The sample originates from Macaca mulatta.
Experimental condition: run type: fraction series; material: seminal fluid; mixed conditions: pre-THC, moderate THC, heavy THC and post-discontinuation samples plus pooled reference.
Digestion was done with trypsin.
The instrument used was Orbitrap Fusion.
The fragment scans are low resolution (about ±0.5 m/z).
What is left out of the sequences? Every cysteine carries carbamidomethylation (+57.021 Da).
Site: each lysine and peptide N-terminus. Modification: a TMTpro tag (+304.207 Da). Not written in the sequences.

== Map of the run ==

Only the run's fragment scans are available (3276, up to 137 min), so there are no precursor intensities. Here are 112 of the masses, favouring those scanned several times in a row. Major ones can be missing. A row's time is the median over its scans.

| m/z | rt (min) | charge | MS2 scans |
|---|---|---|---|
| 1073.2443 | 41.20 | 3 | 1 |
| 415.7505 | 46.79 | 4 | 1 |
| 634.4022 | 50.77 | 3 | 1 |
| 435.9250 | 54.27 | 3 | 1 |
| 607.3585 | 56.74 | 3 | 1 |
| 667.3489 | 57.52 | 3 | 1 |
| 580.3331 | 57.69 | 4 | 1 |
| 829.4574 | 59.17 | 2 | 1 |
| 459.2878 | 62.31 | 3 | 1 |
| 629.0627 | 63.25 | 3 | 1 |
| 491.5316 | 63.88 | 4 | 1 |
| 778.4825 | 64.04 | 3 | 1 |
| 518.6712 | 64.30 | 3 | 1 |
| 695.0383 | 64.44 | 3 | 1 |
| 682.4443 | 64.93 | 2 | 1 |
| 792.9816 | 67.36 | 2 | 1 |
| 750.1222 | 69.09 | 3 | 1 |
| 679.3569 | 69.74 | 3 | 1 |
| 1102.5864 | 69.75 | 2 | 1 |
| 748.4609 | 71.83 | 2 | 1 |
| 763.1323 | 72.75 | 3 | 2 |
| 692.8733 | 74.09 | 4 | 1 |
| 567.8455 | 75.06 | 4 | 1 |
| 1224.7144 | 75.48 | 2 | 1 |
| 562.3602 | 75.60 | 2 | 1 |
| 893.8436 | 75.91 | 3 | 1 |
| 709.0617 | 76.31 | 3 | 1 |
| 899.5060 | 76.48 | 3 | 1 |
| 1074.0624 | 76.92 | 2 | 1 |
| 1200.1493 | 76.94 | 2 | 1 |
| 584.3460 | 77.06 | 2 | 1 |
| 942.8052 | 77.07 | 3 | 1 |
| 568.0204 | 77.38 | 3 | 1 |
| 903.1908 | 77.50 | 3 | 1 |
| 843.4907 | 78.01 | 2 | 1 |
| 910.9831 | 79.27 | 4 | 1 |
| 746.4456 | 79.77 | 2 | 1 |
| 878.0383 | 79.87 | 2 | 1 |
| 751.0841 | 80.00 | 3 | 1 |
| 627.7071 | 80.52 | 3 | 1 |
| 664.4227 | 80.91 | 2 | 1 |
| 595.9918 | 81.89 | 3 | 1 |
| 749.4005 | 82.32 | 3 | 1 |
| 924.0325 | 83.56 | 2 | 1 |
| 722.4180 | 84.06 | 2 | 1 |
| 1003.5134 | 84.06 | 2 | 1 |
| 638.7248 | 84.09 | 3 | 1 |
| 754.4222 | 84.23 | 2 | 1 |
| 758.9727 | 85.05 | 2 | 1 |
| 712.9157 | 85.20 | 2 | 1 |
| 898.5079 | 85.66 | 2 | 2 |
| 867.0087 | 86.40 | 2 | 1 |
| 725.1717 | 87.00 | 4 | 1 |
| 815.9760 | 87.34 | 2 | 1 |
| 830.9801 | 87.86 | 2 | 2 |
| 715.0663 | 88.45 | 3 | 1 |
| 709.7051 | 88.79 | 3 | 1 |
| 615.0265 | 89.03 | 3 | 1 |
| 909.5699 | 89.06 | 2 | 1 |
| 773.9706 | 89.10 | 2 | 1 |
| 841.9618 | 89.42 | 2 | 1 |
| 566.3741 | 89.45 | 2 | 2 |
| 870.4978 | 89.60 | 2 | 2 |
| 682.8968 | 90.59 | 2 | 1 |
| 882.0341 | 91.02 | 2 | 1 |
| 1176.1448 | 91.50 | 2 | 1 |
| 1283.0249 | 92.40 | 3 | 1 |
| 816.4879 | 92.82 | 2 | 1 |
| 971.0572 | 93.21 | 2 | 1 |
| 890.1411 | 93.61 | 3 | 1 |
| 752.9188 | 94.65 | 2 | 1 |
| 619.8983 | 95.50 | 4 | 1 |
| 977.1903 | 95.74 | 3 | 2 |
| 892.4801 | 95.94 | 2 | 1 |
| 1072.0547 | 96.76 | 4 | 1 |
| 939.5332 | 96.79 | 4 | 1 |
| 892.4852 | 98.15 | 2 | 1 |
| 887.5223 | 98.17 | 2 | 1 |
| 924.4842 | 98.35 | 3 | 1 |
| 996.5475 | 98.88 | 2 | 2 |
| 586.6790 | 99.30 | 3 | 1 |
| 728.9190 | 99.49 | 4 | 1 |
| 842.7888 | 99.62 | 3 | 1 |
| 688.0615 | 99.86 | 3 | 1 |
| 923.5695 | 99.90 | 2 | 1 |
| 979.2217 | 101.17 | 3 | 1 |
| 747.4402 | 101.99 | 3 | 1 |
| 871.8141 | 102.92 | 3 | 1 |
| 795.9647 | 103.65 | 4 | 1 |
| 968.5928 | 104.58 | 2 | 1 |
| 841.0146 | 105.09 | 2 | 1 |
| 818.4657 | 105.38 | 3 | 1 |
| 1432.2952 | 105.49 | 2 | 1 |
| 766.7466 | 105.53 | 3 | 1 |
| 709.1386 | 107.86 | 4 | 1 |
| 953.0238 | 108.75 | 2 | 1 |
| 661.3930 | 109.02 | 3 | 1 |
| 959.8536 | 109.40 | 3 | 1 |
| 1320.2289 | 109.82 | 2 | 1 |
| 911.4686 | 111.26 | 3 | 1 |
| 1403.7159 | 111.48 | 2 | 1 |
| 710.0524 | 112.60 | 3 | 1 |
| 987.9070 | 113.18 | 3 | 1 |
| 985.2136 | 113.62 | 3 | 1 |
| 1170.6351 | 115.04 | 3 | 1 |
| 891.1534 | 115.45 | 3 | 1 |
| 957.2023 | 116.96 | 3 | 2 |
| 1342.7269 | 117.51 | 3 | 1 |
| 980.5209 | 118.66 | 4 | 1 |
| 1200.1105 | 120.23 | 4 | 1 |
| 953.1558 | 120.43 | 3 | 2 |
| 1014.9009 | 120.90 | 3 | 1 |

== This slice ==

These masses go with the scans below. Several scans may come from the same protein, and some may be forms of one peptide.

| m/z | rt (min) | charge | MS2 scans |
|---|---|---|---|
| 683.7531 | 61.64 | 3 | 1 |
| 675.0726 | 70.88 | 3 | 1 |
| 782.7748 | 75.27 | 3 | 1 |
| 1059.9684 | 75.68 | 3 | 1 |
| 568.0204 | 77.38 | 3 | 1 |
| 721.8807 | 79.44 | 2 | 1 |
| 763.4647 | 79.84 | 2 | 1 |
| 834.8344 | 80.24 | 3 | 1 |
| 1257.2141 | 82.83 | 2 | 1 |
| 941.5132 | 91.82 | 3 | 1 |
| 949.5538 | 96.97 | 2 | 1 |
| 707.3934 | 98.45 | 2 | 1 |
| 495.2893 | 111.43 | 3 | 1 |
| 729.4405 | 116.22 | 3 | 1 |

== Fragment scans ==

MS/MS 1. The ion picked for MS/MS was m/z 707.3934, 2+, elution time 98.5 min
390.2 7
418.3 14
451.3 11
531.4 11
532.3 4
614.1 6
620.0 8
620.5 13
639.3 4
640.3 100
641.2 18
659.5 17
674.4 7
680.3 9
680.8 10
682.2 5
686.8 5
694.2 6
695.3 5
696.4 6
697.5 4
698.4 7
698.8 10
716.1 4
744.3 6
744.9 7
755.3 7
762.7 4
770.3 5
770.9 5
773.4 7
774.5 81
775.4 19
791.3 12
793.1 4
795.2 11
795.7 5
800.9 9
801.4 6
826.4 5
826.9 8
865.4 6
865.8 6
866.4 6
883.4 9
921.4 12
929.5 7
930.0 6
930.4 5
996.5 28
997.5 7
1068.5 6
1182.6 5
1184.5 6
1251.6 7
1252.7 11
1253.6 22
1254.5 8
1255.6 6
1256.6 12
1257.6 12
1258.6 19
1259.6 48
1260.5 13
Peptide: LLQDFFNGR [0.99]
Protein: a variant or close relative of Heat shock 70 kDa protein 1-like (HSPA1L, F7CZ86)
Fragment assignments:
390.2 7 a1
418.3 14 b1
451.3 11 ?
531.4 11 b2
532.3 4 b2 isotope
614.1 6 ?
620.0 8 ?
620.5 13 ?
639.3 4 ?
640.3 100 y5
641.2 18 y5 isotope
659.5 17 b3
674.4 7 ?
680.3 9 ?
680.8 10 ?
682.2 5 ?
686.8 5 ?
694.2 6 ?
695.3 5 ?
696.4 6 ?
697.5 4 ?
698.4 7 p-H2O++
698.8 10 ?
716.1 4 ?
744.3 6 ?
744.9 7 ?
755.3 7 y6
762.7 4 ?
770.3 5 ?
770.9 5 ?
773.4 7 ?
774.5 81 b4
775.4 19 b4 isotope
791.3 12 ?
793.1 4 ?
795.2 11 ?
795.7 5 ?
800.9 9 ?
801.4 6 ?
826.4 5 ?
826.9 8 ?
865.4 6 y7-H2O
865.8 6 ?
866.4 6 ?
883.4 9 y7
921.4 12 b5
929.5 7 ?
930.0 6 ?
930.4 5 ?
996.5 28 y8
997.5 7 y8 isotope
1068.5 6 b6
1182.6 5 b7
1184.5 6 ?
1251.6 7 ?
1252.7 11 ?
1253.6 22 ?
1254.5 8 ?
1255.6 6 ?
1256.6 12 ?
1257.6 12 ?
1258.6 19 ?
1259.6 48 ?
1260.5 13 ?

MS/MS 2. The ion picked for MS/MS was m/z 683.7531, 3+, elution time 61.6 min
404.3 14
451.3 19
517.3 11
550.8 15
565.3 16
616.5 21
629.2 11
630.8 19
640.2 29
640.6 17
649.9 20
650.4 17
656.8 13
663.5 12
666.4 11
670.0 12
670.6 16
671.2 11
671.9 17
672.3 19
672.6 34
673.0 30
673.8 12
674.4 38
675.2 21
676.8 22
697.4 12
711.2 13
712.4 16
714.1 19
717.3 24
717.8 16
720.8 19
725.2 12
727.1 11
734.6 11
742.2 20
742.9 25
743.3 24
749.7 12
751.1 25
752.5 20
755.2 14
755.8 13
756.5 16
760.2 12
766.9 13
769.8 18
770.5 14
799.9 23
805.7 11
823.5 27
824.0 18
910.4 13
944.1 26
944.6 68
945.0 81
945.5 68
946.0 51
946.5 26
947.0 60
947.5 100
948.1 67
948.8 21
Peptide: VLVSYKGENK [0.80] / other [0.20]
Protein: Heat shock 70 kDa protein 1-like (HSPA1L, F7CZ86), if the peptide is right
Fragment assignments:
404.3 14 b1
451.3 19 y1
517.3 11 b2
550.8 15 ?
565.3 16 y2
616.5 21 b3
629.2 11 ?
630.8 19 ?
640.2 29 ?
640.6 17 ?
649.9 20 b6++
650.4 17 ?
656.8 13 ?
663.5 12 ?
666.4 11 ?
670.0 12 ?
670.6 16 ?
671.2 11 ?
671.9 17 ?
672.3 19 ?
672.6 34 ?
673.0 30 ?
673.8 12 ?
674.4 38 ?
675.2 21 ?
676.8 22 ?
697.4 12 ?
711.2 13 ?
712.4 16 ?
714.1 19 ?
717.3 24 y7++
717.8 16 ?
720.8 19 ?
725.2 12 ?
727.1 11 ?
734.6 11 ?
742.2 20 ?
742.9 25 b8++
743.3 24 ?
749.7 12 ?
751.1 25 ?
752.5 20 ?
755.2 14 ?
755.8 13 ?
756.5 16 ?
760.2 12 ?
766.9 13 y8++
769.8 18 ?
770.5 14 ?
799.9 23 ?
805.7 11 ?
823.5 27 y9++
824.0 18 ?
910.4 13 ?
944.1 26 ?
944.6 68 ?
945.0 81 ?
945.5 68 ?
946.0 51 ?
946.5 26 ?
947.0 60 ?
947.5 100 ?
948.1 67 ?
948.8 21 ?

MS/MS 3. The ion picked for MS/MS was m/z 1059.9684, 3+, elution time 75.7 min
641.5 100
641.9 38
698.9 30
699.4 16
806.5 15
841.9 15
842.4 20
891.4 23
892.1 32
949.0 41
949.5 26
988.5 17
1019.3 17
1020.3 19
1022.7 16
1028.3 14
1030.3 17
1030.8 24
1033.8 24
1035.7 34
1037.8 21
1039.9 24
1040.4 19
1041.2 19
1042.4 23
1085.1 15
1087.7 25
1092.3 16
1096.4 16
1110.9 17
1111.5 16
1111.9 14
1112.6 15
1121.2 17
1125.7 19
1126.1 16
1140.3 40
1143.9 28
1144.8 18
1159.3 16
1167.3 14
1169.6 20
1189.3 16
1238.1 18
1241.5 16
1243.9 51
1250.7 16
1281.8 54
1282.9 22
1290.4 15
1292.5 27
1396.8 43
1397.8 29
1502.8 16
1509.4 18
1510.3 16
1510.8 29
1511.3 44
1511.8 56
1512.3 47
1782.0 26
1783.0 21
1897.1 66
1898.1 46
Peptide: no confident match

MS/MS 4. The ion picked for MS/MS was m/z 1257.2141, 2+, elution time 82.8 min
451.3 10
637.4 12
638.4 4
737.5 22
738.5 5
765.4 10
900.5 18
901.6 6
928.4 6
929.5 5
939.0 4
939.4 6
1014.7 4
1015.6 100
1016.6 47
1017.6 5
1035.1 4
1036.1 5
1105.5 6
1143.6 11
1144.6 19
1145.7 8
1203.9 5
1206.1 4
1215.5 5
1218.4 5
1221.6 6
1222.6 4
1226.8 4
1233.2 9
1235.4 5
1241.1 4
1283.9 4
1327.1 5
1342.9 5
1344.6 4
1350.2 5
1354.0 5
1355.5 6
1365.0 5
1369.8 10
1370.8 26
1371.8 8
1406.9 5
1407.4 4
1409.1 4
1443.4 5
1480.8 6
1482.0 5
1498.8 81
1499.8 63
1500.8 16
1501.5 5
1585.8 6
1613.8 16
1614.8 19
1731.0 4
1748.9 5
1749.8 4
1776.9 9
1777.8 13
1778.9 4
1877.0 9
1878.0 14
Peptide: KYNELLQ[+0.9840]SYQWK [0.80] / KYN[+0.9840]ELLQSYQWK [0.20]
Positional isomers that this scan does not fully resolve.
Protein: Clusterin (CLU, A0A5F7ZJ02)
Fragment assignments for the first candidate:
451.3 10 y1
637.4 12 y2
638.4 4 y2 isotope
737.5 22 b1
738.5 5 b1 isotope
765.4 10 y3
900.5 18 b2
901.6 6 b2 isotope
928.4 6 y4
929.5 5 ?
939.0 4 b10++
939.4 6 ?
1014.7 4 b3
1015.6 100 y5
1016.6 47 y5 isotope
1017.6 5 ?
1035.1 4 ?
1036.1 5 ?
1105.5 6 ?
1143.6 11 b4
1144.6 19 y6
1145.7 8 y6 isotope
1203.9 5 ?
1206.1 4 ?
1215.5 5 ?
1218.4 5 ?
1221.6 6 ?
1222.6 4 ?
1226.8 4 ?
1233.2 9 ?
1235.4 5 ?
1241.1 4 ?
1283.9 4 ?
1327.1 5 ?
1342.9 5 ?
1344.6 4 ?
1350.2 5 ?
1354.0 5 ?
1355.5 6 ?
1365.0 5 ?
1369.8 10 b6
1370.8 26 y8
1371.8 8 y8 isotope
1406.9 5 ?
1407.4 4 ?
1409.1 4 ?
1443.4 5 ?
1480.8 6 b7-H2O
1482.0 5 b7-H2O isotope
1498.8 81 b7
1499.8 63 y9
1500.8 16 y9 isotope
1501.5 5 ?
1585.8 6 b8
1613.8 16 y10
1614.8 19 y10 isotope
1731.0 4 b9-H2O
1748.9 5 b9
1749.8 4 b9 isotope
1776.9 9 y11
1777.8 13 ?
1778.9 4 ?
1877.0 9 b10
1878.0 14 ?

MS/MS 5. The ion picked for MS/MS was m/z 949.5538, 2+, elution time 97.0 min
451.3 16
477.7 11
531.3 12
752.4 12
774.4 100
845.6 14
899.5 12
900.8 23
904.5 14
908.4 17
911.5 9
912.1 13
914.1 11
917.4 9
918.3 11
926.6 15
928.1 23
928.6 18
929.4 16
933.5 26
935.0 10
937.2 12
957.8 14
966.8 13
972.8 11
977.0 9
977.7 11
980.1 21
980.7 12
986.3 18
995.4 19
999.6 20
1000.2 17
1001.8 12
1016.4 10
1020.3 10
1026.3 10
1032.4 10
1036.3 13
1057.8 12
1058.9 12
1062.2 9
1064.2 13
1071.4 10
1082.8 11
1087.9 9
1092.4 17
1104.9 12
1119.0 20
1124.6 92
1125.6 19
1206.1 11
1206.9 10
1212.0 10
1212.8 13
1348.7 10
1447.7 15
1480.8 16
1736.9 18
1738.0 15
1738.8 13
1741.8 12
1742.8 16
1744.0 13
Peptide: ILGADPQFGLMK [0.99]
Protein: Serine/threonine-protein phosphatase CPPED1 (CPPED1, H9FWQ7)
Fragment assignments:
451.3 16 y1
477.7 11 ?
531.3 12 b2
752.4 12 y4
774.4 100 b5
845.6 14 ?
899.5 12 y5
900.8 23 ?
904.5 14 ?
908.4 17 ?
911.5 9 ?
912.1 13 ?
914.1 11 ?
917.4 9 ?
918.3 11 ?
926.6 15 ?
928.1 23 ?
928.6 18 ?
929.4 16 ?
933.5 26 ?
935.0 10 ?
937.2 12 ?
957.8 14 ?
966.8 13 ?
972.8 11 ?
977.0 9 ?
977.7 11 ?
980.1 21 ?
980.7 12 ?
986.3 18 ?
995.4 19 ?
999.6 20 b7
1000.2 17 ?
1001.8 12 ?
1016.4 10 ?
1020.3 10 ?
1026.3 10 ?
1032.4 10 ?
1036.3 13 ?
1057.8 12 ?
1058.9 12 ?
1062.2 9 ?
1064.2 13 ?
1071.4 10 ?
1082.8 11 ?
1087.9 9 ?
1092.4 17 ?
1104.9 12 ?
1119.0 20 ?
1124.6 92 y7
1125.6 19 y7 isotope
1206.1 11 ?
1206.9 10 ?
1212.0 10 ?
1212.8 13 ?
1348.7 10 ?
1447.7 15 b11
1480.8 16 y11
1736.9 18 ?
1738.0 15 ?
1738.8 13 ?
1741.8 12 ?
1742.8 16 ?
1744.0 13 ?

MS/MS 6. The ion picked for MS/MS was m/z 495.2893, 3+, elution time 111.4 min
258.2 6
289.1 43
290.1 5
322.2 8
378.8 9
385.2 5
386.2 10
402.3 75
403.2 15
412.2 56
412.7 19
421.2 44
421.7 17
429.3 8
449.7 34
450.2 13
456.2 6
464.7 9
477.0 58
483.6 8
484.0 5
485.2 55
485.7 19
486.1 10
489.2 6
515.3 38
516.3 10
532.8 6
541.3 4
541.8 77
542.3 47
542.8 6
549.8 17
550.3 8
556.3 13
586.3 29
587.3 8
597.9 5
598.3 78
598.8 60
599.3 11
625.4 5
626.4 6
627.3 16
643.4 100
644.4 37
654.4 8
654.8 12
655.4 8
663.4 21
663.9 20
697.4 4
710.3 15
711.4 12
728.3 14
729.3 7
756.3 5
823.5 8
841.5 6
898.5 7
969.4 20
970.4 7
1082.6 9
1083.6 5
Peptide: LPAGGGRGLEPR [0.70] / PLAGGGRGLEPR [0.05] / other [0.25]
These differ by one swap of neighbours.
Protein: Galanin receptor type 3 (GALR3, A0A5F8AM31), if the peptide is right
Fragment assignments for the first candidate:
258.2 6 ?
289.1 43 ?
290.1 5 ?
322.2 8 b4++
378.8 9 ?
385.2 5 ?
386.2 10 ?
402.3 75 ?
403.2 15 ?
412.2 56 ?
412.7 19 ?
421.2 44 y8++
421.7 17 ?
429.3 8 ?
449.7 34 y9++
450.2 13 ?
456.2 6 ?
464.7 9 ?
477.0 58 ?
483.6 8 ?
484.0 5 ?
485.2 55 y10++
485.7 19 ?
486.1 10 ?
489.2 6 ?
515.3 38 b2
516.3 10 b2 isotope
532.8 6 ?
541.3 4 ?
541.8 77 ?
542.3 47 b9++
542.8 6 ?
549.8 17 ?
550.3 8 ?
556.3 13 ?
586.3 29 b3
587.3 8 b3 isotope
597.9 5 b10-H2O++
598.3 78 ?
598.8 60 ?
599.3 11 ?
625.4 5 b4-H2O
626.4 6 ?
627.3 16 ?
643.4 100 b4
644.4 37 b4 isotope
654.4 8 ?
654.8 12 ?
655.4 8 ?
663.4 21 ?
663.9 20 ?
697.4 4 ?
710.3 15 y6-NH3
711.4 12 ?
728.3 14 ?
729.3 7 ?
756.3 5 ?
823.5 8 y8-H2O
841.5 6 y8
898.5 7 y9
969.4 20 y10
970.4 7 ?
1082.6 9 ?
1083.6 5 ?

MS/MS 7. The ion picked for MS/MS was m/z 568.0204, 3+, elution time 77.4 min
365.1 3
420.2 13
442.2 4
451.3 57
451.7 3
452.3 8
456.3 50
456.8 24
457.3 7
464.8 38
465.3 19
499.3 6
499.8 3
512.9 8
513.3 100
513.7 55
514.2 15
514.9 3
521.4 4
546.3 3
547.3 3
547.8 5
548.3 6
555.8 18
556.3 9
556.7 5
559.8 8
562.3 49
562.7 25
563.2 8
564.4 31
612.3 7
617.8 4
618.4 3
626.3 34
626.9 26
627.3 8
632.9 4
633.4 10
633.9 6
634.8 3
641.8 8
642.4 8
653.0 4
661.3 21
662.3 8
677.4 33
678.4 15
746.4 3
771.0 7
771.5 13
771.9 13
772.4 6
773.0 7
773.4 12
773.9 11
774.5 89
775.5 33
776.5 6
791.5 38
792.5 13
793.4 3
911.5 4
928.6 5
Peptide: DQLIHNLLK [0.99]
Protein: L-lactate dehydrogenase (LDHA, F6R1N2)
Fragment assignments:
365.1 3 ?
420.2 13 b1
442.2 4 ?
451.3 57 y1
451.7 3 ?
452.3 8 ?
456.3 50 b5++
456.8 24 ?
457.3 7 ?
464.8 38 y5++
465.3 19 ?
499.3 6 ?
499.8 3 ?
512.9 8 ?
513.3 100 b6++
513.7 55 ?
514.2 15 ?
514.9 3 ?
521.4 4 y6++
546.3 3 y2-H2O
547.3 3 ?
547.8 5 ?
548.3 6 b2
555.8 18 ?
556.3 9 ?
556.7 5 ?
559.8 8 ?
562.3 49 p-H2O+++
562.7 25 ?
563.2 8 ?
564.4 31 y2
612.3 7 ?
617.8 4 ?
618.4 3 ?
626.3 34 b8++
626.9 26 ?
627.3 8 ?
632.9 4 ?
633.4 10 a3
633.9 6 ?
634.8 3 ?
641.8 8 ?
642.4 8 ?
653.0 4 ?
661.3 21 b3
662.3 8 b3 isotope
677.4 33 y3
678.4 15 y3 isotope
746.4 3 ?
771.0 7 ?
771.5 13 ?
771.9 13 ?
772.4 6 ?
773.0 7 ?
773.4 12 ?
773.9 11 ?
774.5 89 b4
775.5 33 b4 isotope
776.5 6 ?
791.5 38 y4
792.5 13 y4 isotope
793.4 3 ?
911.5 4 b5
928.6 5 y5

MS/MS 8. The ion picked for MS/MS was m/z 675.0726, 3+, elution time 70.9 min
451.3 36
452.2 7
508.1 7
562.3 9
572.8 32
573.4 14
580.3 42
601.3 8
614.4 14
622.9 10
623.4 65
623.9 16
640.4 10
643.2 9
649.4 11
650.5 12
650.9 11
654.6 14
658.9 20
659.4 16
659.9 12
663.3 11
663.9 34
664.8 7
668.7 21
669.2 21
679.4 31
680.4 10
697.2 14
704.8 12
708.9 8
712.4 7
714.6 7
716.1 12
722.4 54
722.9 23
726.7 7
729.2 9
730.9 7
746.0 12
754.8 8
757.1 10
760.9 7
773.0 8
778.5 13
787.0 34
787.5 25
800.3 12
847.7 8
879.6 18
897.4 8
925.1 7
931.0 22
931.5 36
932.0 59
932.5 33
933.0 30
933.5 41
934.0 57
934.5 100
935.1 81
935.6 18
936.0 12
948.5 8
Peptide: KFMETVVEK [0.99]
Protein: Clusterin (CLU, A0A5F7ZJ02)
Fragment assignments:
451.3 36 y1
452.2 7 y1 isotope
508.1 7 ?
562.3 9 ?
572.8 32 b4++
573.4 14 ?
580.3 42 y2
601.3 8 ?
614.4 14 ?
622.9 10 ?
623.4 65 b5++
623.9 16 ?
640.4 10 ?
643.2 9 ?
649.4 11 ?
650.5 12 ?
650.9 11 ?
654.6 14 ?
658.9 20 ?
659.4 16 ?
659.9 12 ?
663.3 11 ?
663.9 34 ?
664.8 7 ?
668.7 21 ?
669.2 21 p-H2O+++
679.4 31 y3
680.4 10 y3 isotope
697.2 14 ?
704.8 12 ?
708.9 8 ?
712.4 7 ?
714.6 7 ?
716.1 12 ?
722.4 54 b7++
722.9 23 ?
726.7 7 ?
729.2 9 ?
730.9 7 ?
746.0 12 ?
754.8 8 ?
757.1 10 ?
760.9 7 ?
773.0 8 ?
778.5 13 y4
787.0 34 b8++
787.5 25 ?
800.3 12 ?
847.7 8 ?
879.6 18 y5
897.4 8 ?
925.1 7 ?
931.0 22 ?
931.5 36 ?
932.0 59 ?
932.5 33 ?
933.0 30 ?
933.5 41 ?
934.0 57 ?
934.5 100 ?
935.1 81 ?
935.6 18 ?
936.0 12 ?
948.5 8 ?

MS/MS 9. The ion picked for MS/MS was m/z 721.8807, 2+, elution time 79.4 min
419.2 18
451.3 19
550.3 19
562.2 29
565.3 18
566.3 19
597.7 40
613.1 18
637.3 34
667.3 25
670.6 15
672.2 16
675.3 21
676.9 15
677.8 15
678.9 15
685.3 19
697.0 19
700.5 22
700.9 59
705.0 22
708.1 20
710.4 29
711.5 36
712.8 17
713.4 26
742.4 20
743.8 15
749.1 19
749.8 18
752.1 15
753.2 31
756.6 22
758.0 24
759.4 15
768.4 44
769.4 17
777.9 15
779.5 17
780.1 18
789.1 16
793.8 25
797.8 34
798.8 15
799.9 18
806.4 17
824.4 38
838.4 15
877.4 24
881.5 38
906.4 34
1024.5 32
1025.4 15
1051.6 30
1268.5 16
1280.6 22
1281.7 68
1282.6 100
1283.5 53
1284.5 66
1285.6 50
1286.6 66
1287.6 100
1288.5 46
Peptide: NFAMIGLGCR [0.99]
Protein: Ubiquitin-like modifier-activating enzyme 1 (UBA1, A0A5F8A1T9)
Fragment assignments:
419.2 18 b1
451.3 19 ?
550.3 19 ?
562.2 29 y5
565.3 18 ?
566.3 19 b2
597.7 40 ?
613.1 18 ?
637.3 34 b3
667.3 25 ?
670.6 15 ?
672.2 16 ?
675.3 21 y6
676.9 15 ?
677.8 15 ?
678.9 15 ?
685.3 19 ?
697.0 19 ?
700.5 22 ?
700.9 59 ?
705.0 22 ?
708.1 20 ?
710.4 29 ?
711.5 36 ?
712.8 17 p-H2O++
713.4 26 ?
742.4 20 ?
743.8 15 ?
749.1 19 ?
749.8 18 ?
752.1 15 ?
753.2 31 ?
756.6 22 ?
758.0 24 ?
759.4 15 ?
768.4 44 b4
769.4 17 b4 isotope
777.9 15 ?
779.5 17 ?
780.1 18 ?
789.1 16 ?
793.8 25 ?
797.8 34 ?
798.8 15 ?
799.9 18 ?
806.4 17 y7
824.4 38 ?
838.4 15 ?
877.4 24 y8
881.5 38 b5
906.4 34 ?
1024.5 32 y9
1025.4 15 y9 isotope
1051.6 30 b7
1268.5 16 b9
1280.6 22 ?
1281.7 68 ?
1282.6 100 ?
1283.5 53 ?
1284.5 66 ?
1285.6 50 ?
1286.6 66 ?
1287.6 100 ?
1288.5 46 ?

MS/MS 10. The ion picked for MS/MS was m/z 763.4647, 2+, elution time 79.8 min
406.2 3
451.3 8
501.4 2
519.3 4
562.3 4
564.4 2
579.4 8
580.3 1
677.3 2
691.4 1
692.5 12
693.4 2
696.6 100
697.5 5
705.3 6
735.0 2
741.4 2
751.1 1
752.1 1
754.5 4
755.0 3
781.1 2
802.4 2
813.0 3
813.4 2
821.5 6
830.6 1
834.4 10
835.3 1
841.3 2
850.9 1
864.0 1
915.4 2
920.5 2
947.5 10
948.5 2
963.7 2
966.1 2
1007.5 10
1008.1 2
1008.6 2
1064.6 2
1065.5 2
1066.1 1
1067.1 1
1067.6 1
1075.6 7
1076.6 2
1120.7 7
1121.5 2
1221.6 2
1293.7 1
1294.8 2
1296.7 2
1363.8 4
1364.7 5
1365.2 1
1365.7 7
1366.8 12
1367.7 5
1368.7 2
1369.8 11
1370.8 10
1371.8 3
Peptide: TLWEIQK [0.99]
Protein: a variant or close relative of L-lactate dehydrogenase (LDHA, F6R1N2)
Fragment assignments:
406.2 3 b1
451.3 8 y1
501.4 2 ?
519.3 4 b2
562.3 4 y2-NH3
564.4 2 ?
579.4 8 y2
580.3 1 y2 isotope
677.3 2 a3
691.4 1 ?
692.5 12 y3
693.4 2 y3 isotope
696.6 100 ?
697.5 5 ?
705.3 6 b3
735.0 2 ?
741.4 2 ?
751.1 1 ?
752.1 1 ?
754.5 4 p-H2O++
755.0 3 ?
781.1 2 ?
802.4 2 ?
813.0 3 ?
813.4 2 ?
821.5 6 y4
830.6 1 ?
834.4 10 b4
835.3 1 b4 isotope
841.3 2 ?
850.9 1 ?
864.0 1 ?
915.4 2 ?
920.5 2 ?
947.5 10 b5
948.5 2 b5 isotope
963.7 2 ?
966.1 2 ?
1007.5 10 y5
1008.1 2 ?
1008.6 2 ?
1064.6 2 ?
1065.5 2 ?
1066.1 1 ?
1067.1 1 ?
1067.6 1 ?
1075.6 7 b6
1076.6 2 b6 isotope
1120.7 7 y6
1121.5 2 y6 isotope
1221.6 2 ?
1293.7 1 ?
1294.8 2 ?
1296.7 2 ?
1363.8 4 ?
1364.7 5 ?
1365.2 1 ?
1365.7 7 ?
1366.8 12 ?
1367.7 5 ?
1368.7 2 ?
1369.8 11 ?
1370.8 10 ?
1371.8 3 ?

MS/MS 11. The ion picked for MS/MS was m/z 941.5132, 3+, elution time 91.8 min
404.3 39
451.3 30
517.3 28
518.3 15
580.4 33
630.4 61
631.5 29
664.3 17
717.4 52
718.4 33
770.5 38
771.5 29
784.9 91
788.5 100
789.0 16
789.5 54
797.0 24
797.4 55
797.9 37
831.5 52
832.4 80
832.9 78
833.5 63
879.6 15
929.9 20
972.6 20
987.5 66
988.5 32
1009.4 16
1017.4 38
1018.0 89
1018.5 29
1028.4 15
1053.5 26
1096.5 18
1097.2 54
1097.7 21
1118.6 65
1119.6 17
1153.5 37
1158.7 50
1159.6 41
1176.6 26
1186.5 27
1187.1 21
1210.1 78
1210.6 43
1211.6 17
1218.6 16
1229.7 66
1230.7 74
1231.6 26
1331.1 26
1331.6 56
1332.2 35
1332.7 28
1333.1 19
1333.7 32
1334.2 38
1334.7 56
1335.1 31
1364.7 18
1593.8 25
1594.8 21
Peptide: no confident match

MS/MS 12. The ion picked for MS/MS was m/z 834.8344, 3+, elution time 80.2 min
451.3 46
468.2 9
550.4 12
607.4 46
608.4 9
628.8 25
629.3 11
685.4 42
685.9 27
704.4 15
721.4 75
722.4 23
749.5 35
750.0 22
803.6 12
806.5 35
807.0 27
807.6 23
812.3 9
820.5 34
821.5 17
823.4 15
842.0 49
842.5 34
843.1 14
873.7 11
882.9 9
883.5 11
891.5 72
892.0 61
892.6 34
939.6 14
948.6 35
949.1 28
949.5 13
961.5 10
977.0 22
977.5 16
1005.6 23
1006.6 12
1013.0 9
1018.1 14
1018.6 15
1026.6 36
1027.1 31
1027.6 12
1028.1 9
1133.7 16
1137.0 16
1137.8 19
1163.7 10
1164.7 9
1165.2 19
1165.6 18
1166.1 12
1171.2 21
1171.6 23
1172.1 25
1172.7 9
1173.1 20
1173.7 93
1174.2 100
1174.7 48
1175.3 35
Peptide: YLNKEIQNAVNGVK [0.99]
Protein: Clusterin (CLU, A0A5F7ZJ02)
Fragment assignments:
451.3 46 y1
468.2 9 b1
550.4 12 y2
607.4 46 y3
608.4 9 y3 isotope
628.8 25 b5++
629.3 11 ?
685.4 42 b6++
685.9 27 ?
704.4 15 y4-NH3
721.4 75 y4
722.4 23 y4 isotope
749.5 35 b7++
750.0 22 ?
803.6 12 ?
806.5 35 b8++
807.0 27 ?
807.6 23 ?
812.3 9 ?
820.5 34 y5
821.5 17 y5 isotope
823.4 15 ?
842.0 49 b9++
842.5 34 ?
843.1 14 ?
873.7 11 ?
882.9 9 ?
883.5 11 ?
891.5 72 y6
892.0 61 b10++
892.6 34 ?
939.6 14 b11-H2O++
948.6 35 b11++
949.1 28 ?
949.5 13 ?
961.5 10 y12++
977.0 22 b12++
977.5 16 ?
1005.6 23 y7
1006.6 12 y7 isotope
1013.0 9 ?
1018.1 14 ?
1018.6 15 ?
1026.6 36 b13++
1027.1 31 ?
1027.6 12 ?
1028.1 9 ?
1133.7 16 y8
1137.0 16 ?
1137.8 19 ?
1163.7 10 ?
1164.7 9 ?
1165.2 19 ?
1165.6 18 ?
1166.1 12 ?
1171.2 21 ?
1171.6 23 ?
1172.1 25 ?
1172.7 9 ?
1173.1 20 ?
1173.7 93 ?
1174.2 100 ?
1174.7 48 ?
1175.3 35 ?

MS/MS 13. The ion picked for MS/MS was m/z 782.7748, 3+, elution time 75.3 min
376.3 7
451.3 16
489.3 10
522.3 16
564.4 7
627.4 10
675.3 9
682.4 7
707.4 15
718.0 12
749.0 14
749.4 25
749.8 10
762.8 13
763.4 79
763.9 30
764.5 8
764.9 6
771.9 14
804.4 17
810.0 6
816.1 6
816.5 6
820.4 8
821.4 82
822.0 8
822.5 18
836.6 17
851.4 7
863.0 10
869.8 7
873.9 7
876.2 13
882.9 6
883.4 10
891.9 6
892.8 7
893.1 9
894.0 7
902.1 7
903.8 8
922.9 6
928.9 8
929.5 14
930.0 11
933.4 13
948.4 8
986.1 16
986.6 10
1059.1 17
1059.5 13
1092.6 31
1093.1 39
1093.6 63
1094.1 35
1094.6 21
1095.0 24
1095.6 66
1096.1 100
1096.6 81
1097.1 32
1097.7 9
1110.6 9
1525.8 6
Peptide: ALWEECKPCLK [0.99]
Protein: Clusterin (CLU, A0A5F7ZJ02)
Fragment assignments:
376.3 7 b1
451.3 16 y1
489.3 10 b2
522.3 16 ?
564.4 7 y2
627.4 10 y5++
675.3 9 b3
682.4 7 ?
707.4 15 y6++ or y3-NH3
718.0 12 ?
749.0 14 ?
749.4 25 ?
749.8 10 ?
762.8 13 ?
763.4 79 b7++
763.9 30 ?
764.5 8 ?
764.9 6 ?
771.9 14 y7++
804.4 17 b4
810.0 6 ?
816.1 6 ?
816.5 6 ?
820.4 8 ?
821.4 82 y4
822.0 8 ?
822.5 18 ?
836.6 17 y8++
851.4 7 ?
863.0 10 ?
869.8 7 ?
873.9 7 ?
876.2 13 ?
882.9 6 b9-H2O++
883.4 10 ?
891.9 6 b9++
892.8 7 ?
893.1 9 ?
894.0 7 ?
902.1 7 ?
903.8 8 ?
922.9 6 ?
928.9 8 ?
929.5 14 y9++
930.0 11 ?
933.4 13 b5
948.4 8 b10++
986.1 16 y10++
986.6 10 ?
1059.1 17 ?
1059.5 13 ?
1092.6 31 ?
1093.1 39 ?
1093.6 63 b6
1094.1 35 ?
1094.6 21 ?
1095.0 24 ?
1095.6 66 ?
1096.1 100 ?
1096.6 81 ?
1097.1 32 ?
1097.7 9 ?
1110.6 9 ?
1525.8 6 b7

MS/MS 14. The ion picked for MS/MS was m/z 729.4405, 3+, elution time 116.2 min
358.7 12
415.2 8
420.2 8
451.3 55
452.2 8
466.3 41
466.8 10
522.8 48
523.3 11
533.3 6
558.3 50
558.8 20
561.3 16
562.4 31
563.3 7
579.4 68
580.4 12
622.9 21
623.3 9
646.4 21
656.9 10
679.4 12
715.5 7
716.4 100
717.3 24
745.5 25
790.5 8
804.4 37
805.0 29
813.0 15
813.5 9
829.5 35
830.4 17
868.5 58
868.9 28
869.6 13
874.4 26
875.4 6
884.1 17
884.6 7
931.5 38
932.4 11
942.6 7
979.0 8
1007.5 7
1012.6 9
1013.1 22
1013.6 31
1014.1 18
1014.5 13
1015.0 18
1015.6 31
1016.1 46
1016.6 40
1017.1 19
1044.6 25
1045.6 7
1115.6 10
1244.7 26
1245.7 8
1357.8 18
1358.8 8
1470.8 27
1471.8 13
Peptide: DLLVEGLAEILHQK [0.99]
Protein: Uncharacterized protein (EGK_13263, G7MMT5)
Fragment assignments:
358.7 12 y3++
415.2 8 y4++
420.2 8 b1
451.3 55 y1
452.2 8 y1 isotope
466.3 41 b6++
466.8 10 ?
522.8 48 b7++
523.3 11 ?
533.3 6 b2
558.3 50 b8++
558.8 20 ?
561.3 16 y2-H2O
562.4 31 y2-NH3
563.3 7 y2-NH3 isotope
579.4 68 y2
580.4 12 y2 isotope
622.9 21 b9++
623.3 9 ?
646.4 21 b3
656.9 10 y9++
679.4 12 b10++
715.5 7 ?
716.4 100 y3
717.3 24 y3 isotope
745.5 25 b4
790.5 8 ?
804.4 37 b12++
805.0 29 ?
813.0 15 ?
813.5 9 ?
829.5 35 y4
830.4 17 y4 isotope
868.5 58 b13++
868.9 28 ?
869.6 13 ?
874.4 26 b5
875.4 6 b5 isotope
884.1 17 y13++
884.6 7 ?
931.5 38 b6
932.4 11 b6 isotope
942.6 7 y5
979.0 8 ?
1007.5 7 ?
1012.6 9 ?
1013.1 22 ?
1013.6 31 ?
1014.1 18 ?
1014.5 13 ?
1015.0 18 ?
1015.6 31 ?
1016.1 46 ?
1016.6 40 ?
1017.1 19 ?
1044.6 25 b7
1045.6 7 b7 isotope
1115.6 10 b8
1244.7 26 b9
1245.7 8 b9 isotope
1357.8 18 b10
1358.8 8 b10 isotope
1470.8 27 b11
1471.8 13 b11 isotope

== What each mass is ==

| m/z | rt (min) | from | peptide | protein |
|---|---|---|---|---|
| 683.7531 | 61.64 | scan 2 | VLVSYKGENK (uncertain) | HSPA1L, if the peptide is right |
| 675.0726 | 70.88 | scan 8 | KFMETVVEK | CLU |
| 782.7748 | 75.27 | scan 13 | ALWEECKPCLK | CLU |
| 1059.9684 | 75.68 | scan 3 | no label | - |
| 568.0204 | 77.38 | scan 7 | DQLIHNLLK | LDHA |
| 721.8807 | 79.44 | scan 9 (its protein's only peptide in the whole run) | NFAMIGLGCR | UBA1 (rests on one peptide) |
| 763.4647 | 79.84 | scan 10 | TLWEIQK | a variant or close relative of LDHA |
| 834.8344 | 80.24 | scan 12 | YLNKEIQNAVNGVK | CLU |
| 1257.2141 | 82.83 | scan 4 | KYNELLQ[+0.9840]SYQWK (site uncertain) | CLU |
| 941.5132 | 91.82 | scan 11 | no label | - |
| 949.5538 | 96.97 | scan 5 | ILGADPQFGLMK | CPPED1 |
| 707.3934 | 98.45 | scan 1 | LLQDFFNGR | a variant or close relative of HSPA1L |
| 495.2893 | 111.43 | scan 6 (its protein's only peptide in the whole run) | LPAGGGRGLEPR (uncertain) | GALR3, if the peptide is right (rests on one peptide) |
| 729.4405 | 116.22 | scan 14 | DLLVEGLAEILHQK | Uncharacterized protein (G7MMT5) |

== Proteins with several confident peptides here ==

- Scans 4, 8, 12 and 13: 4 peptides of Clusterin (CLU, A0A5F7ZJ02). These scans cover residues 81-94, 148-158, 380-391 and 469-477 of its 489 residues.
- Scans 7 and 10: 2 peptides of L-lactate dehydrogenase (LDHA, F6R1N2) or of its close relatives.